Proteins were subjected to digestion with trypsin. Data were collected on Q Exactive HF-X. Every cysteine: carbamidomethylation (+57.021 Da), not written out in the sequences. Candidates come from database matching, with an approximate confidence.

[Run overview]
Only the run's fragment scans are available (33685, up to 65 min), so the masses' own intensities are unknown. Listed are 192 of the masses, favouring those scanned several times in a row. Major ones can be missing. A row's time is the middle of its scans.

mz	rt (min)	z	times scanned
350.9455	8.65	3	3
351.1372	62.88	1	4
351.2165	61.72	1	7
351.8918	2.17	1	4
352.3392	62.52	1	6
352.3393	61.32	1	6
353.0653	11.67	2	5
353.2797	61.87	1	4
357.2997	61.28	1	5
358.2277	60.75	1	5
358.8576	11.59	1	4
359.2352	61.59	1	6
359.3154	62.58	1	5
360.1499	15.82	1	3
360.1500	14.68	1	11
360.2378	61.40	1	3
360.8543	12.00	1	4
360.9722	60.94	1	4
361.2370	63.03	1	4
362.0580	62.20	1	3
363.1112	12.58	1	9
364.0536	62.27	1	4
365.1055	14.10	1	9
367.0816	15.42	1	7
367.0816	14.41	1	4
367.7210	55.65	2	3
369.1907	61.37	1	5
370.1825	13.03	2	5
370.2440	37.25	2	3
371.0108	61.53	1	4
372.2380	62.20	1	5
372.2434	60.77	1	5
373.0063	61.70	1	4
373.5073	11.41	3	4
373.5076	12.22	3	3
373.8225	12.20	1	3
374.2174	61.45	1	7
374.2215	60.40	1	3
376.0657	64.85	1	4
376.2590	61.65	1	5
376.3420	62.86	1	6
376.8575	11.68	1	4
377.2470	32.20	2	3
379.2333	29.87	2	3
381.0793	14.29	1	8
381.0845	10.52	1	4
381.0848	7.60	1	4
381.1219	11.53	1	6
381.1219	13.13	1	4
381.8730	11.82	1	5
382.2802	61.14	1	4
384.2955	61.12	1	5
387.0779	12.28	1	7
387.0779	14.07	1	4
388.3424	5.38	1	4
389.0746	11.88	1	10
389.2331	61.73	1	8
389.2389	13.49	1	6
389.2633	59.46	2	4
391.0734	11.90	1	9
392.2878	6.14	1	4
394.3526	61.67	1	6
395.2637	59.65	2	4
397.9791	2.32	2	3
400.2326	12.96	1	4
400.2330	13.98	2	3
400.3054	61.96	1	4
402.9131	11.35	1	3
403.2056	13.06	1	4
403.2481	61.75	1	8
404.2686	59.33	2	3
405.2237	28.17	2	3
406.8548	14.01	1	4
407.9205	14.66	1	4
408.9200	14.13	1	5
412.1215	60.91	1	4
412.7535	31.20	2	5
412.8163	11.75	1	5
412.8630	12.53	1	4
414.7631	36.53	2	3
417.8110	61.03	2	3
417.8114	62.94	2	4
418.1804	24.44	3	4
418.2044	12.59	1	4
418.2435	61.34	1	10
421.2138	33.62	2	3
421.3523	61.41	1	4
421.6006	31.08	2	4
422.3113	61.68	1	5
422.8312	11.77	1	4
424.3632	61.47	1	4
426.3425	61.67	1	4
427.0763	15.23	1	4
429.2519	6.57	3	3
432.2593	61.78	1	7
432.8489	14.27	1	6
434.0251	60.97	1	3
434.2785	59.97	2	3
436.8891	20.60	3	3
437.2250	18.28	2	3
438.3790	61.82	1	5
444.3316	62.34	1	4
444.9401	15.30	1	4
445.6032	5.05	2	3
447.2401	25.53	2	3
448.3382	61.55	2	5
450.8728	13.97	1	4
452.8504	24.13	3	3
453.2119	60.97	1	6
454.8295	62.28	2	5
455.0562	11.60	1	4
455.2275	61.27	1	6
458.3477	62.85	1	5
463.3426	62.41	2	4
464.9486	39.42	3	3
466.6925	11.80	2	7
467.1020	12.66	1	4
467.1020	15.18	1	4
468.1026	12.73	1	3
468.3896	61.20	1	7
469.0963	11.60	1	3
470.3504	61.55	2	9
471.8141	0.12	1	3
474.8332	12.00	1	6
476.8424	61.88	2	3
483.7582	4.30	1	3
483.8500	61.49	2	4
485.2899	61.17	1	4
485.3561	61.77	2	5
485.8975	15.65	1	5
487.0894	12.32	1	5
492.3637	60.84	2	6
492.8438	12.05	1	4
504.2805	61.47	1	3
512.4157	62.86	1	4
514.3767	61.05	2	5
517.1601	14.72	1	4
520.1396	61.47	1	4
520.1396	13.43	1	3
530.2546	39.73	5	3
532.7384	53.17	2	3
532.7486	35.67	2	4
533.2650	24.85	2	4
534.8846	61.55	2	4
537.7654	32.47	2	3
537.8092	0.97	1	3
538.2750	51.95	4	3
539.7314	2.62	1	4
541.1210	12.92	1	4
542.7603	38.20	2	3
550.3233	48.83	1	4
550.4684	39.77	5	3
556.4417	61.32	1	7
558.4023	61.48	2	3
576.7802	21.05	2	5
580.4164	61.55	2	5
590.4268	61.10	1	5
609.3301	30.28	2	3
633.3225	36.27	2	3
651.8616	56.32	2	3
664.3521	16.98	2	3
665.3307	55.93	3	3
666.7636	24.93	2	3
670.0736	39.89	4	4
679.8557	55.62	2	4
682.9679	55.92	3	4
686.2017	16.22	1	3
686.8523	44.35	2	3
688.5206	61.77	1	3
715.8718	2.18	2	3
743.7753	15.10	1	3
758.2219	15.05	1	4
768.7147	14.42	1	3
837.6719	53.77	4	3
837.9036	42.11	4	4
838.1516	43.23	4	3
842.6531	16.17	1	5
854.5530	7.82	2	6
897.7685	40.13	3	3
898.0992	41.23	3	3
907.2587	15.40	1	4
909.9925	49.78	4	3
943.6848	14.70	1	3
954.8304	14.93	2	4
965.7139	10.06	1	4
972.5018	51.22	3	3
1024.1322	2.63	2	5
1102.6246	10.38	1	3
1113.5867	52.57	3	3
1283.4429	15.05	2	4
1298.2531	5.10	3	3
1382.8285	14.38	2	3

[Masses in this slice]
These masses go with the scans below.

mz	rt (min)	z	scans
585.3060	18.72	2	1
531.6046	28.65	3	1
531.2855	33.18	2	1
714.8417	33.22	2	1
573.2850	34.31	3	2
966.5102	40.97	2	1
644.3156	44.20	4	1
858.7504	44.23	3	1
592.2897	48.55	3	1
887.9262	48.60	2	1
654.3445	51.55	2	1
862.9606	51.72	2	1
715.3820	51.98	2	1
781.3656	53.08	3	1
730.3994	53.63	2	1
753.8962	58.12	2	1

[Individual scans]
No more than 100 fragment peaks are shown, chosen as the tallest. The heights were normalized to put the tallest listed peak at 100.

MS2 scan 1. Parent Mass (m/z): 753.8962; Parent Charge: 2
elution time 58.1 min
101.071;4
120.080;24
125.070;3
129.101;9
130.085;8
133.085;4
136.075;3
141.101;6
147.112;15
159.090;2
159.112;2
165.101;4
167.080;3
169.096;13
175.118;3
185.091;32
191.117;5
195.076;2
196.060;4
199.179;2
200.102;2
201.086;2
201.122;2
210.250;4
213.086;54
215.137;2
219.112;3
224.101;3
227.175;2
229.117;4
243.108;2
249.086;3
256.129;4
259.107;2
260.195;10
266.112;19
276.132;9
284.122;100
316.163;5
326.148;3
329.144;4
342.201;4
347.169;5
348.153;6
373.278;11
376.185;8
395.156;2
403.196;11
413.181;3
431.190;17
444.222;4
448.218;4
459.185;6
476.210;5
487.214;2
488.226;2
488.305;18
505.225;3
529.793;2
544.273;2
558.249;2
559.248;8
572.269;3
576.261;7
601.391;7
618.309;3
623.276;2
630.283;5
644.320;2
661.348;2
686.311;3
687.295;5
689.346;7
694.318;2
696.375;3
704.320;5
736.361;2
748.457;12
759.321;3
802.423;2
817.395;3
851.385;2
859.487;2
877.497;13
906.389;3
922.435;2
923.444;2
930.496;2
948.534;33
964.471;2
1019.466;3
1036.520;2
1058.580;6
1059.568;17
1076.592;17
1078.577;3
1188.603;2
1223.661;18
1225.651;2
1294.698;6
Best match: DPAFQAEFIDLLK (0.99)
Fragment ions: 101.071 = Q immonium | 120.080 = F immonium | 129.101 = y1-H2O | 130.085 = y1-NH3 | 141.101 = int(PA-CO) | 147.112 = y1 | 169.096 = int(PA) | 185.091 = a2 | 191.117 = int(AF-CO) | 195.076 = b2-H2O | 199.179 = int(LL-CO) | 200.102 = int(QA) | 201.086 = int(AE) | 201.122 = int(ID-CO) | 213.086 = b2 | 219.112 = int(AF) | 227.175 = int(LL) | 229.117 = int(ID) | 256.129 = a3 | 260.195 = y2 | 266.112 = b3-H2O | 276.132 = int(FQ) | 284.122 = b3 | 316.163 = int(PAF) | 329.144 = int(QAE) | 342.201 = int(IDL) | 347.169 = int(AFQ) | 348.153 = int(AEF) | 373.278 = y3 | 376.185 = int(FID) | 403.196 = a4 | 413.181 = b4-H2O | 431.190 = b4 | 444.222 = int(PAFQ) | 476.210 = int(FQAE) | 488.305 = y4 | 505.225 = int(EFID) | 529.793 = y9-H2O²⁺ | 559.248 = b5 | 601.391 = y5 | 630.283 = b6 | 696.375 = y12²⁺ | 748.457 = y6 | 759.321 = b7 | 859.487 = y7-H2O | 877.497 = y7 | 906.389 = b8 | 948.534 = y8 | 1058.580 = y9-H2O | 1059.568 = y9-NH3 | 1076.592 = y9 | 1223.661 = y10 | 1294.698 = y11

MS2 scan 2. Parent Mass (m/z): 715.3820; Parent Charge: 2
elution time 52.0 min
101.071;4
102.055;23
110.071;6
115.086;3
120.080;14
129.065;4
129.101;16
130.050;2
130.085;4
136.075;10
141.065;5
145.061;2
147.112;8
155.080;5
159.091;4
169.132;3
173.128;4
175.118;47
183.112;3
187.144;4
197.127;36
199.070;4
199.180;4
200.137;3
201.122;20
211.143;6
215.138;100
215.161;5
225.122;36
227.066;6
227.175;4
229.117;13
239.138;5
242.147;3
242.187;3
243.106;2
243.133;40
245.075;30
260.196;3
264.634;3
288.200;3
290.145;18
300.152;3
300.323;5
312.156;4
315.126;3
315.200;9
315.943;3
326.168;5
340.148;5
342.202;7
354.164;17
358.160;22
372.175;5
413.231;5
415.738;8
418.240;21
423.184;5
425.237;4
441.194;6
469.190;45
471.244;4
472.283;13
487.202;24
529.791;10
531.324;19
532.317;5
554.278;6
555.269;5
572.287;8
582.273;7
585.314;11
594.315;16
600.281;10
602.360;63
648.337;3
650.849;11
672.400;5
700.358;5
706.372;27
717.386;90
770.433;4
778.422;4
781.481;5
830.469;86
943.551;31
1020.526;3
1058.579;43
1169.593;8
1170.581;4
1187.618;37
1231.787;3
Best match: ELEDLLDALKDR (0.99)
Fragment ions: 102.055 = a1 | 175.118 = y1 | 199.180 = int(LL-CO) | 201.122 = int(DL-CO) | 215.138 = a2 | 225.122 = b2-H2O | 227.066 = int(ED-H2O) | 227.175 = int(LL) | 229.117 = int(DL) | 242.187 = int(LK) | 243.133 = b2 | 245.075 = int(ED) | 290.145 = y2 | 300.152 = int(LDA) | 340.148 = int(LED-H2O) | 342.202 = int(DLL) | 354.164 = b3-H2O | 358.160 = int(LED) | 372.175 = b3 | 415.738 = y7²⁺ | 418.240 = y3 | 469.190 = b4-H2O | 471.244 = int(LEDL) | 472.283 = y8²⁺ | 487.202 = b4 | 529.791 = y9²⁺ | 531.324 = y4 | 572.287 = a5 | 582.273 = b5-H2O | 585.314 = y10-H2O²⁺ | 594.315 = y10²⁺ | 600.281 = b5 | 602.360 = y5 | 650.849 = y11²⁺ | 700.358 = y6-NH3 | 706.372 = prec-H2O²⁺ | 717.386 = y6 | 830.469 = y7 | 943.551 = y8 | 1058.579 = y9 | 1187.618 = y10

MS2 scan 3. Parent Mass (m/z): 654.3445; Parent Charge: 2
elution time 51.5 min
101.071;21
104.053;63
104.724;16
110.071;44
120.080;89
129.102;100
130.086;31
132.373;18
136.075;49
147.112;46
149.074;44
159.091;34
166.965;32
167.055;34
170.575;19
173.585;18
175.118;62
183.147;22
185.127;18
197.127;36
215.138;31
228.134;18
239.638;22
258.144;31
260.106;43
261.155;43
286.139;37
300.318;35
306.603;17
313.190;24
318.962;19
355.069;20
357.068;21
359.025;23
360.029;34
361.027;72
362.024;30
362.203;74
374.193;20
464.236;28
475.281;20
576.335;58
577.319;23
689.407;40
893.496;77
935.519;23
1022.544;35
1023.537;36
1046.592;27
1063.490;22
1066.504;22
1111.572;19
Best match: DGLEGFITITGGK (0.99)
Fragment ions: 120.080 = F immonium | 129.102 = y1-H2O | 130.086 = y1-NH3 | 147.112 = y1 | 258.144 = a3 | 261.155 = y3 | 286.139 = b3 | 362.203 = y4 | 475.281 = y5 | 576.335 = y6 | 689.407 = y7 | 893.496 = y9 | 1022.544 = y10

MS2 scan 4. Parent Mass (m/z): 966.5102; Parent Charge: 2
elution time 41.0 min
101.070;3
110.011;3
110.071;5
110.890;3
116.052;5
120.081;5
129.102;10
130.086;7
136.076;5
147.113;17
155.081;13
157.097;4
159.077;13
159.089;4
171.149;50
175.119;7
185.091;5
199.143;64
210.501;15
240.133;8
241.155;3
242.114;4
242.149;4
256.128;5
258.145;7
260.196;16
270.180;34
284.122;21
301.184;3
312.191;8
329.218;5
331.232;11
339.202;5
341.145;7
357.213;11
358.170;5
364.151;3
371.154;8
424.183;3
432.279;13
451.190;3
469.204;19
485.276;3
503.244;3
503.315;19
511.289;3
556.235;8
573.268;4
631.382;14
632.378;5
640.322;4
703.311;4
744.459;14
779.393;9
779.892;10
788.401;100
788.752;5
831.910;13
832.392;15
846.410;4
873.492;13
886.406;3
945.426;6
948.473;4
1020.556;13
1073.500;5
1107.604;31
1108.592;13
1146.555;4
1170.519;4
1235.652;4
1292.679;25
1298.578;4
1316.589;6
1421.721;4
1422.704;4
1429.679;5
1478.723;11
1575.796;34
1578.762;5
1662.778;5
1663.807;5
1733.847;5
Best match: VVASPGEGQSFELQATAIK (0.99)
Fragment ions: 101.070 = Q immonium | 120.081 = F immonium | 129.102 = y1-H2O | 130.086 = y1-NH3 | 147.113 = y1 | 155.081 = int(PG) | 157.097 = int(SP-CO) | 159.077 = int(AS) | 171.149 = a2 | 185.091 = int(SP) | 199.143 = b2 | 240.133 = int(VAS-H2O) | 242.114 = int(SPG) | 242.149 = int(LQ) | 256.128 = int(ASP) | 258.145 = int(VAS) | 260.196 = y2 | 270.180 = b3 | 284.122 = int(PGE) | 329.218 = a4 | 331.232 = y3 | 339.202 = b4-H2O | 341.145 = int(PGEG) | 357.213 = b4 | 364.151 = int(SFE) | 371.154 = int(SPGE) | 432.279 = y4 | 469.204 = int(PGEGQ) | 503.315 = y5 | 511.289 = b6 | 556.235 = int(PGEGQS) | 631.382 = y6 | 640.322 = b7 | 744.459 = y7 | 779.393 = y15-H2O²⁺ | 779.892 = y15-NH3²⁺ | 788.401 = y15²⁺ | 831.910 = y16²⁺ | 873.492 = y8 | 1020.556 = y9 | 1107.604 = y10 | 1170.519 = b12-H2O | 1235.652 = y11 | 1292.679 = y12 | 1421.721 = y13 | 1429.679 = b14 | 1478.723 = y14 | 1575.796 = y15 | 1733.847 = y17

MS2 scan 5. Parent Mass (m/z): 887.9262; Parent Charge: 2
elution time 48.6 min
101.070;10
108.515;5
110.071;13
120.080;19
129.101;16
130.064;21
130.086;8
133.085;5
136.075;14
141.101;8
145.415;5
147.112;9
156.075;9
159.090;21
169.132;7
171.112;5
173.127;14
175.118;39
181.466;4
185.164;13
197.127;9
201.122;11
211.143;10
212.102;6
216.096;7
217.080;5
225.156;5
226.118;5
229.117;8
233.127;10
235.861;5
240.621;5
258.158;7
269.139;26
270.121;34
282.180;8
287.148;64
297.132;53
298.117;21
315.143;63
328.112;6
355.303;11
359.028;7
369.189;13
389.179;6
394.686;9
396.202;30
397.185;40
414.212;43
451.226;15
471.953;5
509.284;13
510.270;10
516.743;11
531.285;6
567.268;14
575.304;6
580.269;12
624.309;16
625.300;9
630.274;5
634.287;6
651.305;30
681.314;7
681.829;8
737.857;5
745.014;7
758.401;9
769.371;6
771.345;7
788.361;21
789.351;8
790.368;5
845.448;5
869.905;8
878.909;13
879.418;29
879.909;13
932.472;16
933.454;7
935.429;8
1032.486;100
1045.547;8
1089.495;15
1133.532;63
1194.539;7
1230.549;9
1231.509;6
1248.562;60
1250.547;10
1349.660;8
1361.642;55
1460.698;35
Best match: QWVIDTPFHAEFER (0.90)
Fragment ions: 101.070 = a1 | 110.071 = H immonium | 120.080 = F immonium | 159.090 = W immonium | 175.118 = y1 | 201.122 = int(ID-CO) | 217.080 = int(DT) | 229.117 = int(ID) | 287.148 = a2 | 297.132 = b2-H2O | 298.117 = b2-NH3 | 315.143 = b2 | 396.202 = b3-H2O | 397.185 = b3-NH3 | 414.212 = b3 | 451.226 = y3 | 509.284 = b4-H2O | 510.270 = b4-NH3 | 516.743 = y8²⁺ | 567.268 = y9²⁺ | 580.269 = y4 | 624.309 = b5-H2O | 625.300 = b5-NH3 | 634.287 = y5-NH3 | 651.305 = y5 | 681.314 = y11²⁺ | 771.345 = y6-NH3 | 788.361 = y6 | 878.909 = prec-H2O²⁺ | 879.418 = prec-NH3²⁺ | 935.429 = y7 | 1032.486 = y8 | 1133.532 = y9 | 1230.549 = y10-H2O | 1248.562 = y10 | 1361.642 = y11 | 1460.698 = y12

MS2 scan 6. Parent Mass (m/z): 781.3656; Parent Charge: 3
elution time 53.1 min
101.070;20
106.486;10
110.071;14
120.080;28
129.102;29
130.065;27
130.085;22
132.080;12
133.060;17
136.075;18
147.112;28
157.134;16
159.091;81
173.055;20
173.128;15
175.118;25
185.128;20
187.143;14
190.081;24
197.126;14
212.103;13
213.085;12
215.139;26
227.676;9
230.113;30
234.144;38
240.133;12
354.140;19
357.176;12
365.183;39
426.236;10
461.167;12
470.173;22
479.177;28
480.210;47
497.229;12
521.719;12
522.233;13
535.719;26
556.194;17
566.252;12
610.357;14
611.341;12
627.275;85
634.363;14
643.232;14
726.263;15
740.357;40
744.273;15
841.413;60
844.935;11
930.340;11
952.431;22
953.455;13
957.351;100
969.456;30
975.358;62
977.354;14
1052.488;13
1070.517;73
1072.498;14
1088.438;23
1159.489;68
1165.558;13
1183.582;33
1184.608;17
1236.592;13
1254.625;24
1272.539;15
Best match: DTHSDSTSGSLALTQTIFDMSK (0.99)
Fragment ions: 101.070 = Q immonium | 110.071 = H immonium | 120.080 = F immonium | 129.102 = y1-H2O | 130.085 = y1-NH3 | 147.112 = y1 | 157.134 = int(LA-CO) | 185.128 = int(LA) | 187.143 = int(LT-CO) | 197.126 = int(LT-H2O) | 212.103 = int(TQ-H2O) | 215.139 = int(LT) | 230.113 = int(TQ) | 234.144 = y2 | 354.140 = b3 | 365.183 = y3 | 479.177 = b10-H2O²⁺ | 480.210 = y4 | 535.719 = b11-H2O²⁺ | 556.194 = b5 | 627.275 = y5 | 643.232 = b6 | 726.263 = b7-H2O | 740.357 = y6 | 744.273 = b7 | 841.413 = y7 | 952.431 = y8-NH3 | 957.351 = b10-H2O | 969.456 = y8 | 975.358 = b10 | 1052.488 = y9-H2O | 1070.517 = y9 | 1088.438 = b11 | 1159.489 = b12 | 1183.582 = y10 | 1254.625 = y11 | 1272.539 = b13

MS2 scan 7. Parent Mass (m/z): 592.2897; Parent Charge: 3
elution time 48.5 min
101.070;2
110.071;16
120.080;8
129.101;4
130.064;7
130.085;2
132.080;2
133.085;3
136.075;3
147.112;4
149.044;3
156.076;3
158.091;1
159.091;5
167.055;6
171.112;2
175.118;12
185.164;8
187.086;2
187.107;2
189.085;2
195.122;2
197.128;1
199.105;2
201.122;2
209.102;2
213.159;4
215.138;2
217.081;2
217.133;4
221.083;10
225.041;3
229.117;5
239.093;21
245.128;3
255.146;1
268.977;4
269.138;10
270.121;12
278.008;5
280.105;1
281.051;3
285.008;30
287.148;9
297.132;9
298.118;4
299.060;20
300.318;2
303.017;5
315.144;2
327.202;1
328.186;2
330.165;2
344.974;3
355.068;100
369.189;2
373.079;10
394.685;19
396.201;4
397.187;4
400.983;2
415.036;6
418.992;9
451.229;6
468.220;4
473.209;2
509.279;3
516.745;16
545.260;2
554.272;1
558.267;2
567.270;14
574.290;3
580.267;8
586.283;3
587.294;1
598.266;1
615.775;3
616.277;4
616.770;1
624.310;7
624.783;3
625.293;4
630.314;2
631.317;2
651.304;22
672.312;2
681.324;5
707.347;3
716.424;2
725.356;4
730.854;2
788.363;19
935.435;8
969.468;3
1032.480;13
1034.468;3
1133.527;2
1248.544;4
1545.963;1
Same neutral mass as scan 5, at another charge and at about the same time. The peaks in common include that scan's y6, y7, y8, y8²⁺, y9, y9²⁺, y10 and y11²⁺.
Best match: QWVIDTPFHAEFER (0.99)
Fragment ions: 101.070 = a1 | 110.071 = H immonium | 120.080 = F immonium | 158.091 = y1-NH3 | 159.091 = W immonium | 171.112 = int(TP-CO) | 175.118 = y1 | 185.164 = int(VI-CO) | 189.085 = int(DT-CO) | 199.105 = int(TP) | 201.122 = int(ID-CO) | 209.102 = int(HA) | 213.159 = int(VI) | 217.081 = int(DT) | 217.133 = int(PF-CO) | 229.117 = int(ID) | 245.128 = int(PF) | 287.148 = a2 | 297.132 = b2-H2O | 298.118 = b2-NH3 | 315.144 = b2 | 328.186 = int(VID) | 330.165 = int(IDT) | 394.685 = y6²⁺ | 396.201 = b3-H2O | 397.187 = b3-NH3 | 451.229 = y3 | 468.220 = y7²⁺ | 509.279 = b4-H2O | 516.745 = y8²⁺ | 558.267 = y9-H2O²⁺ | 567.270 = y9²⁺ | 580.267 = y4 | 586.283 = prec-H2O³⁺ | 615.775 = y10-H2O²⁺ | 616.277 = y10-NH3²⁺ | 624.310 = b5-H2O | 624.783 = y10²⁺ | 625.293 = b5-NH3 | 651.304 = y5 | 672.312 = y11-H2O²⁺ | 681.324 = y11²⁺ | 725.356 = b6-H2O | 730.854 = y12²⁺ | 788.363 = y6 | 935.435 = y7 | 969.468 = b8-H2O | 1032.480 = y8 | 1133.527 = y9 | 1248.544 = y10

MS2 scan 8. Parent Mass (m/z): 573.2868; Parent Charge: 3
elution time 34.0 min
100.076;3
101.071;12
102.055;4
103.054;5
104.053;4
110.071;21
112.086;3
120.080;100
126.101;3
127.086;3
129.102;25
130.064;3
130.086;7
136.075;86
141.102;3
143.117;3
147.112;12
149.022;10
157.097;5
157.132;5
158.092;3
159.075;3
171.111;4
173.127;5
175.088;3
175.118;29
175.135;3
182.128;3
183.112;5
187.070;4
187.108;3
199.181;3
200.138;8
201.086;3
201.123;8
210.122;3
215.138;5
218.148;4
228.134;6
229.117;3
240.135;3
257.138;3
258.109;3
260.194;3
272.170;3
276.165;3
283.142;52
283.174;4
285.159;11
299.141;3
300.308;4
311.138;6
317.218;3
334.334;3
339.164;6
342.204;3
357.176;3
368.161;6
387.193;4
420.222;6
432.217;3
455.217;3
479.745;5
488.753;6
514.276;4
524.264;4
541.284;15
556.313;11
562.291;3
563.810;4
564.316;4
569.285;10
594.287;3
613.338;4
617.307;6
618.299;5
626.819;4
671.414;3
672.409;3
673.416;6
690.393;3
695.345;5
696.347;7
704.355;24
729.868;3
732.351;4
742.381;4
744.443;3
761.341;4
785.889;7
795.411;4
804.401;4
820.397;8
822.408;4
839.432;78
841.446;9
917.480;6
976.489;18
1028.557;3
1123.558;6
Best match: FYGVQFHPEVTHTR (0.99)
Fragment ions: 101.071 = Q immonium | 102.055 = E immonium | 110.071 = H immonium | 112.086 = R-NH3 immonium | 120.080 = F immonium | 129.102 = int(GV-CO) | 136.075 = Y immonium | 157.097 = int(GV) | 158.092 = y1-NH3 | 173.127 = int(VT-CO) | 175.118 = y1 | 183.112 = int(VT-H2O) | 200.138 = int(VQ-CO) | 201.123 = int(VT) | 228.134 = int(VQ) | 229.117 = int(EV) | 276.165 = y2 | 283.142 = a2 | 311.138 = b2 | 368.161 = b3 | 420.222 = y7²⁺ | 479.745 = y8-H2O²⁺ | 488.753 = y8²⁺ | 514.276 = y4 | 524.264 = y13³⁺ | 562.291 = y9²⁺ | 613.338 = y5 | 617.307 = y10-H2O²⁺ | 695.345 = y12-H2O²⁺ | 704.355 = y12²⁺ | 742.381 = y6 | 785.889 = y13²⁺ | 822.408 = y7-NH3 | 839.432 = y7 | 976.489 = y8 | 1123.558 = y9

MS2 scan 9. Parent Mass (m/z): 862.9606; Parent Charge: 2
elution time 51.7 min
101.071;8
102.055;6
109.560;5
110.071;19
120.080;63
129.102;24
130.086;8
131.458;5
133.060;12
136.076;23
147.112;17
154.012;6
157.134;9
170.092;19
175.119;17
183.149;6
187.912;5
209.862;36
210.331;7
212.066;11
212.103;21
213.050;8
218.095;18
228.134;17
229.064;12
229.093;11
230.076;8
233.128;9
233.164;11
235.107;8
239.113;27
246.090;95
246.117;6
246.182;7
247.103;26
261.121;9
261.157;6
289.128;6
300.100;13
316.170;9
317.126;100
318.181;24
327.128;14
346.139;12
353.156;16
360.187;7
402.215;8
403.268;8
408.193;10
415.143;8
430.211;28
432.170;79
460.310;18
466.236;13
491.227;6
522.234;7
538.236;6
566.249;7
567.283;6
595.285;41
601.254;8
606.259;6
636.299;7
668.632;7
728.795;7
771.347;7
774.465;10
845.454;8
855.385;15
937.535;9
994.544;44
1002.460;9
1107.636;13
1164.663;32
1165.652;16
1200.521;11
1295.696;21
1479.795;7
Best match: NMALMGLGYQSVTLVK (0.99)
Fragment ions: 101.071 = Q immonium | 129.102 = y1-H2O | 130.086 = y1-NH3 | 136.076 = Y immonium | 147.112 = y1 | 218.095 = a2 | 228.134 = int(GLG) | 229.064 = b2-NH3 | 246.090 = b2 | 246.182 = y2 | 289.128 = a3 | 300.100 = b3-NH3 | 316.170 = int(MAL) | 317.126 = b3 | 402.215 = a4 | 430.211 = b4 | 460.310 = y4 | 601.254 = b6-NH3 | 771.347 = b8-NH3 | 774.465 = y7 | 937.535 = y8 | 994.544 = y9 | 1107.636 = y10 | 1164.663 = y11 | 1295.696 = y12 | 1479.795 = y14

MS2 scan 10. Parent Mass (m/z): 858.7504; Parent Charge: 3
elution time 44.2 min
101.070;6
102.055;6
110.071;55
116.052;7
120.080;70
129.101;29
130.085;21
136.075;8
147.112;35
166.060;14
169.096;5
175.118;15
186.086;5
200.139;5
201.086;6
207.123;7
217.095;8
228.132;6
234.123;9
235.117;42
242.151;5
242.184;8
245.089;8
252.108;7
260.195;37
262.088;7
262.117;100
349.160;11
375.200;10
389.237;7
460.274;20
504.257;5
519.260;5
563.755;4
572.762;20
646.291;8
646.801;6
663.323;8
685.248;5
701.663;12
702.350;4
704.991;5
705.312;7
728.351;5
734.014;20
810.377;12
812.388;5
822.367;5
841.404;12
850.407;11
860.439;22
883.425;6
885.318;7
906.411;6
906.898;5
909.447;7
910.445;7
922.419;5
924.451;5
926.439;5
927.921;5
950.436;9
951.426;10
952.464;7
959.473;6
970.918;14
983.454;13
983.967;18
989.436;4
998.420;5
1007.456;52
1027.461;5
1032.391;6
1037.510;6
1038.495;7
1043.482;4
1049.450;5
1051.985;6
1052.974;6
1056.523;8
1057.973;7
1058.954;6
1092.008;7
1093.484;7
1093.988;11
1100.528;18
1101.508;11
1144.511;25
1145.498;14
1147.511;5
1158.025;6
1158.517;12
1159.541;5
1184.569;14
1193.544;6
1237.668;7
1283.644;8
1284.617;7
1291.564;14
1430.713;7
Best match: FNLPHNSLNFVFHGGSGSSDAEIK (0.99)
Fragment ions: 102.055 = E immonium | 110.071 = H immonium | 120.080 = F immonium | 129.101 = y1-H2O | 130.085 = y1-NH3 | 147.112 = y1 | 200.139 = int(NL-CO) | 201.086 = int(AE) | 207.123 = int(PH-CO) | 228.132 = int(NL) | 234.123 = a2 | 235.117 = int(PH) | 242.184 = y2-H2O | 245.089 = b2-NH3 | 252.108 = int(HN) | 260.195 = y2 | 262.117 = b2 | 349.160 = int(PHN) | 375.200 = b3 | 389.237 = y3 | 460.274 = y4 | 519.260 = b9²⁺ | 563.755 = y12-H2O²⁺ | 572.762 = y12²⁺ | 646.291 = y13²⁺ | 734.014 = y21³⁺ | 810.377 = b7 | 841.404 = b15²⁺ | 926.439 = y18²⁺ | 950.436 = y10 | 983.454 = y19²⁺ | 989.436 = y11-H2O | 1007.456 = y11 | 1037.510 = b9 | 1043.482 = y20-NH3²⁺ | 1051.985 = y20²⁺ | 1057.973 = b20²⁺ | 1092.008 = y21-NH3²⁺ | 1093.484 = b21²⁺ | 1093.988 = b21²⁺ M+1 | 1100.528 = y21²⁺ | 1144.511 = y12 | 1158.025 = b22²⁺ | 1158.517 = b22²⁺ M+1 | 1184.569 = b10 | 1283.644 = b11 | 1430.713 = b12

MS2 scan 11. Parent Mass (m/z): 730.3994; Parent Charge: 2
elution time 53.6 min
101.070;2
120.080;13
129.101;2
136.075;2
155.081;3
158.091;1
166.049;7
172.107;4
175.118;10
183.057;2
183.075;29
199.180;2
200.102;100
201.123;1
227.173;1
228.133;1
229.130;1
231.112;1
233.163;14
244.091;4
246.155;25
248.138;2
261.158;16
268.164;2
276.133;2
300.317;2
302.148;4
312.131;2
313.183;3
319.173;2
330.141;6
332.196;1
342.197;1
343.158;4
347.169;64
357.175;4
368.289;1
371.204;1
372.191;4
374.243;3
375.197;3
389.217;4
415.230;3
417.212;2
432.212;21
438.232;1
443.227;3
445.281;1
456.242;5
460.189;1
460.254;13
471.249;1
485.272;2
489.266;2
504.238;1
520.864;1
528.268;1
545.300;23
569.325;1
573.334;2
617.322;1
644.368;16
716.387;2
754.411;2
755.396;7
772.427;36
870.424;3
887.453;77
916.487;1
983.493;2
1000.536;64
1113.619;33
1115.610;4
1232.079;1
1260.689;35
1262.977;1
Best match: AQFLIDQVLGEAR (0.99)
Fragment ions: 101.070 = Q immonium | 120.080 = F immonium | 158.091 = y1-NH3 | 172.107 = a2 | 175.118 = y1 | 183.075 = b2-NH3 | 199.180 = int(LI-CO) | 200.102 = b2 | 227.173 = int(LI) | 228.133 = int(QV) | 229.130 = y2-NH3 | 233.163 = int(FL-CO) | 244.091 = int(DQ) | 246.155 = y2 | 248.138 = int(QF-CO) | 261.158 = int(FL) | 276.133 = int(QF) | 319.173 = a3 | 330.141 = b3-NH3 | 343.158 = int(DQV) | 347.169 = b3 | 357.175 = int(IDQ) | 374.243 = int(FLI) | 375.197 = y3 | 389.217 = int(QFL) | 443.227 = b4-NH3 | 456.242 = int(IDQV) | 460.254 = b4 | 489.266 = int(FLID) | 545.300 = y5 | 573.334 = b5 | 644.368 = y6 | 754.411 = y7-H2O | 755.396 = y7-NH3 | 772.427 = y7 | 870.424 = y8-NH3 | 887.453 = y8 | 1000.536 = y9 | 1113.619 = y10 | 1260.689 = y11

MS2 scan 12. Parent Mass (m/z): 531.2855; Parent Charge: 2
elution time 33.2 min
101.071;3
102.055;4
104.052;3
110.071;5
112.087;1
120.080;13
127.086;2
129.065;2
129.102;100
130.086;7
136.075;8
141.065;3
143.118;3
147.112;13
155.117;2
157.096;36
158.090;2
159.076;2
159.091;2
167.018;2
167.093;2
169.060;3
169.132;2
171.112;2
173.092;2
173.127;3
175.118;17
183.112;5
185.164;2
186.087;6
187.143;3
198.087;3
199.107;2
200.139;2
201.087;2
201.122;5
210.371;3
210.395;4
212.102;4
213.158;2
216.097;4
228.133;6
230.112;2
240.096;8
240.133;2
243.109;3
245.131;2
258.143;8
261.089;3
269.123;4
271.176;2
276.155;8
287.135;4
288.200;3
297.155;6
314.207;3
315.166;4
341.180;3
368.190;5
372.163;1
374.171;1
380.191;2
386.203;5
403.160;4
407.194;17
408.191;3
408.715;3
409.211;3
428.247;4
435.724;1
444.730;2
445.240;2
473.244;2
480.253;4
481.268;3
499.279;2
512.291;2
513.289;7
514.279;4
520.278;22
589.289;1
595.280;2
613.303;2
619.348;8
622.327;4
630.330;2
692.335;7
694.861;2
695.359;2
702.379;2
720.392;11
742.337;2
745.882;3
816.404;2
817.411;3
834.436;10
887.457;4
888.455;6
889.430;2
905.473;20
Best match: GVANTVLMEK (0.99)
Fragment ions: 102.055 = E immonium | 104.052 = M immonium | 129.102 = a2 | 130.086 = y1-NH3 | 143.118 = int(VA-CO) | 147.112 = y1 | 157.096 = b2 | 158.090 = int(AN-CO) | 171.112 = int(VA) | 173.127 = int(TV-CO) | 183.112 = int(TV-H2O) | 185.164 = int(VL-CO) | 186.087 = int(AN) | 198.087 = int(NT-H2O) | 200.139 = a3 | 201.122 = int(TV) | 213.158 = int(VL) | 216.097 = int(NT) | 228.133 = b3 | 245.131 = int(LM) | 258.143 = y2-H2O | 261.089 = int(ME) | 269.123 = int(ANT-H2O) | 276.155 = y2 | 287.135 = int(ANT) | 297.155 = int(NTV-H2O) | 314.207 = int(TVL) | 315.166 = int(NTV) | 374.171 = int(LME) | 386.203 = int(VANT) | 407.194 = y3 | 408.715 = y7-H2O²⁺ | 409.211 = y7-NH3²⁺ | 428.247 = int(NTVL) | 444.730 = y8-NH3²⁺ | 473.244 = int(VLME) | 520.278 = y4 | 619.348 = y5 | 702.379 = y6-H2O | 720.392 = y6 | 817.411 = y7-NH3 | 834.436 = y7 | 887.457 = y8-H2O | 888.455 = y8-NH3 | 905.473 = y8

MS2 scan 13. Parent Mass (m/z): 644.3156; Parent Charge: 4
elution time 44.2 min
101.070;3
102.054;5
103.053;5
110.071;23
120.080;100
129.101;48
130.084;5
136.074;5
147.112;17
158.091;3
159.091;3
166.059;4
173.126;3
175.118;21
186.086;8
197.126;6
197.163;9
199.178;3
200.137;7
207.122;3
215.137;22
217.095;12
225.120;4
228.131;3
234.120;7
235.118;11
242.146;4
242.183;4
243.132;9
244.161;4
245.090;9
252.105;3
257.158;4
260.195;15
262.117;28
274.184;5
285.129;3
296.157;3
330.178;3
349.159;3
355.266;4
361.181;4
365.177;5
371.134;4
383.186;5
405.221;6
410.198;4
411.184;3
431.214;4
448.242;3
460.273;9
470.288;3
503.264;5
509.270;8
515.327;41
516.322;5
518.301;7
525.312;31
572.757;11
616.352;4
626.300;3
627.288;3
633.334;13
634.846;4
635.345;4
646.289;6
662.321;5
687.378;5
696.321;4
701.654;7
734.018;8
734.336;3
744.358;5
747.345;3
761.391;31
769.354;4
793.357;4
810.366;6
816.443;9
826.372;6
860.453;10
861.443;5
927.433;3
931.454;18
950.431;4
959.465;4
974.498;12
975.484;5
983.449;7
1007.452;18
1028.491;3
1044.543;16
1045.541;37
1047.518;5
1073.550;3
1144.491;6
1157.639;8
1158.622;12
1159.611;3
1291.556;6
Same neutral mass as scan 10, at another charge and at about the same time. Recurring here: scan 10's y4, y10, y11, y12, y12²⁺, y13²⁺, y19²⁺ and y21³⁺.
Best match: FNLPHNSLNFVFHGGSGSSDAEIK (0.90)
Fragment ions: 102.054 = E immonium | 110.071 = H immonium | 120.080 = F immonium | 129.101 = y1-H2O | 130.084 = y1-NH3 | 147.112 = y1 | 234.120 = a2 | 245.090 = b2-NH3 | 252.105 = int(HGG) | 260.195 = y2 | 262.117 = b2 | 296.157 = b5-H2O²⁺ | 349.159 = int(PHN) | 361.181 = int(NFV) | 460.273 = y4 | 572.757 = y12²⁺ | 646.289 = y13²⁺ | 662.321 = y6 | 701.654 = y20³⁺ | 734.018 = y21³⁺ | 769.354 = y15²⁺ | 793.357 = b7-NH3 | 810.366 = b7 | 826.372 = y16²⁺ | 950.431 = y10 | 983.449 = y19²⁺ | 1007.452 = y11 | 1144.491 = y12 | 1291.556 = y13
Probably co-isolated: KLIDEAIAWAR [z=2] - 175.118 = y1 | 242.183 = b2 | 355.266 = b3 | 503.264 = y4 | 616.352 = y5 | 931.454 = y8 | 1044.543 = y9

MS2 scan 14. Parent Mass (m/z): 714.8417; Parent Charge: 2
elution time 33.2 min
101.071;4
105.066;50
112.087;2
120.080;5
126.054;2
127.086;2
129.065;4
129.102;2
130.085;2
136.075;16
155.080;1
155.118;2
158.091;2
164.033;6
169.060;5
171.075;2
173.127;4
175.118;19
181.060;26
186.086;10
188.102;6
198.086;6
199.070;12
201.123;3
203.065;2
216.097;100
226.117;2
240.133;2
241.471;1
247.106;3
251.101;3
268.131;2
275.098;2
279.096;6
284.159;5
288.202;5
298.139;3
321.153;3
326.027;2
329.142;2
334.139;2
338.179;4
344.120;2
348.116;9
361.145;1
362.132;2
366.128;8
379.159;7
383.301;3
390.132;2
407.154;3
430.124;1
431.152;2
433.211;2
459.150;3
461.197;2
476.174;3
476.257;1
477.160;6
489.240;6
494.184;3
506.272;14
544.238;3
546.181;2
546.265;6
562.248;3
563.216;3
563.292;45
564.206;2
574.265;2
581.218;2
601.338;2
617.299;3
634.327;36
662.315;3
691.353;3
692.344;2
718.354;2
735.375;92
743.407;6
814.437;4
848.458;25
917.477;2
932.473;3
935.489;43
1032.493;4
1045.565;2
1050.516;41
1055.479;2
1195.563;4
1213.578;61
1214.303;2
Best match: SQYDSITAGPAYR (0.99)
Fragment ions: 101.071 = Q immonium | 112.087 = R-NH3 immonium | 127.086 = int(GP-CO) | 129.065 = int(AG) | 136.075 = Y immonium | 155.080 = int(GP) | 158.091 = y1-NH3 | 173.127 = int(SI-CO) | 175.118 = y1 | 188.102 = a2 | 198.086 = b2-H2O | 199.070 = b2-NH3 | 201.123 = int(SI) | 203.065 = int(DS) | 216.097 = b2 | 226.117 = int(AGP) | 251.101 = int(YD-CO) | 279.096 = int(YD) | 321.153 = y2-NH3 | 338.179 = y2 | 348.116 = int(YDS-H2O) | 361.145 = b3-H2O | 362.132 = b3-NH3 | 366.128 = int(YDS) | 379.159 = b3 | 407.154 = int(QYD) | 476.174 = b4-H2O | 477.160 = b4-NH3 | 489.240 = y4-NH3 | 494.184 = b4 | 506.272 = y4 | 546.265 = y5-NH3 | 563.292 = y5 | 581.218 = b5 | 617.299 = y6-NH3 | 634.327 = y6 | 662.315 = y12-H2O²⁺ | 718.354 = y7-NH3 | 735.375 = y7 | 848.458 = y8 | 917.477 = y9-H2O | 935.489 = y9 | 1050.516 = y10 | 1195.563 = y11-H2O | 1213.578 = y11

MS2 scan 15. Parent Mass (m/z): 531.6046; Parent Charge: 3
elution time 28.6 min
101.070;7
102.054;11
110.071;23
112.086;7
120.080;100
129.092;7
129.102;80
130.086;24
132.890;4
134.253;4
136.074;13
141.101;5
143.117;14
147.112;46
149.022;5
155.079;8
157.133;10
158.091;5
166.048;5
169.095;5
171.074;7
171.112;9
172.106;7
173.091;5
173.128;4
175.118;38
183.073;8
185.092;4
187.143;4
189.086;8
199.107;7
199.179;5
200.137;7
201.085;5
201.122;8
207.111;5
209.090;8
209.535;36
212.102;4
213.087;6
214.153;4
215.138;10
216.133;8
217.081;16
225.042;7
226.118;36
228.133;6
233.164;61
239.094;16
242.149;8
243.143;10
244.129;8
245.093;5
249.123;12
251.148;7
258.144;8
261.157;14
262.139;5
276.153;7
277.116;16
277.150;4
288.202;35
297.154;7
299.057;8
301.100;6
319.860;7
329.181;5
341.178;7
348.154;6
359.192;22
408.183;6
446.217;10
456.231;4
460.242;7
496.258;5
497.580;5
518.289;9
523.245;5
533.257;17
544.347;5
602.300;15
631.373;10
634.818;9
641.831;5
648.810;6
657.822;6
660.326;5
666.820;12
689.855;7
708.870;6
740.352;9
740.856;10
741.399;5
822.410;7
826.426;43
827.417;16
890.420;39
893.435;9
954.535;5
Best match: IFEANKPM[Oxidation]LSSPDK (0.99)
Fragment ions: 102.054 = E immonium | 120.080 = F immonium | 129.102 = y1-H2O | 130.086 = y1-NH3 | 147.112 = y1 | 233.164 = a2 | 243.143 = b2-H2O | 244.129 = y2-H2O | 261.157 = b2 | 262.139 = y2 | 341.178 = y3-H2O | 348.154 = int(FEA) | 359.192 = y3 | 446.217 = y4 | 533.257 = y5 | 602.300 = y11²⁺ | 634.818 = y12-CH4SO²⁺ | 657.822 = b12-NH3²⁺ | 666.820 = y12²⁺ | 740.352 = y13²⁺ | 740.856 = y13²⁺ M+1 | 826.426 = y8-CH4SO | 890.420 = y8

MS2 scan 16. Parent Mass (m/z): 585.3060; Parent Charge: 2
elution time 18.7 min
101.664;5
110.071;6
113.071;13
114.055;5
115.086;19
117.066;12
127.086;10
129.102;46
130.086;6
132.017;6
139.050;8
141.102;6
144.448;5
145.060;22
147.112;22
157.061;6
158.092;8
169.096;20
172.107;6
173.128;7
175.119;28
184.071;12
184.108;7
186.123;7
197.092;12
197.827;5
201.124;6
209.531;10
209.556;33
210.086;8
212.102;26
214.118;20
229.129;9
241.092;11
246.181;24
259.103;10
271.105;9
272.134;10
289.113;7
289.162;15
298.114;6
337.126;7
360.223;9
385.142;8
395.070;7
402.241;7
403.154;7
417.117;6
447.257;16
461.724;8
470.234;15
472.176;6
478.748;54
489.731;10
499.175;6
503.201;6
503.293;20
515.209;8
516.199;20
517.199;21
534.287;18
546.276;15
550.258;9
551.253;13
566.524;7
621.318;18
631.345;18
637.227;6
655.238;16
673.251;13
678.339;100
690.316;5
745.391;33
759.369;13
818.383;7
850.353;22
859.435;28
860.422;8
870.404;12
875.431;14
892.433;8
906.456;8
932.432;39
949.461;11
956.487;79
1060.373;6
Best match: VNPNNQTINR (0.99)
Fragment ions: 158.092 = y1-NH3 | 175.119 = y1 | 186.123 = a2 | 197.092 = b2-NH3 | 214.118 = b2 | 272.134 = y2-NH3 | 289.162 = y2 | 402.241 = y3 | 470.234 = y8-NH3²⁺ | 478.748 = y8²⁺ | 503.293 = y4 | 631.345 = y5 | 745.391 = y6 | 859.435 = y7 | 956.487 = y8

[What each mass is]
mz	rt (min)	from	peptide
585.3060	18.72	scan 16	VNPNNQTINR
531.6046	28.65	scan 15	IFEANKPM[Oxidation]LSSPDK
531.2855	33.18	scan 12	GVANTVLMEK
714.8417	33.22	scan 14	SQYDSITAGPAYR
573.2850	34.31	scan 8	FYGVQFHPEVTHTR
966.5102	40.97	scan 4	VVASPGEGQSFELQATAIK
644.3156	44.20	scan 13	FNLPHNSLNFVFHGGSGSSDAEIK
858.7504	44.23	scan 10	FNLPHNSLNFVFHGGSGSSDAEIK
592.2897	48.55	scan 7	QWVIDTPFHAEFER
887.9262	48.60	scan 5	QWVIDTPFHAEFER
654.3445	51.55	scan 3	DGLEGFITITGGK
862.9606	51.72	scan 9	NMALMGLGYQSVTLVK
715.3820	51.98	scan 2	ELEDLLDALKDR
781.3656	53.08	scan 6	DTHSDSTSGSLALTQTIFDMSK
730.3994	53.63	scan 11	AQFLIDQVLGEAR
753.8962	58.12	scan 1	DPAFQAEFIDLLK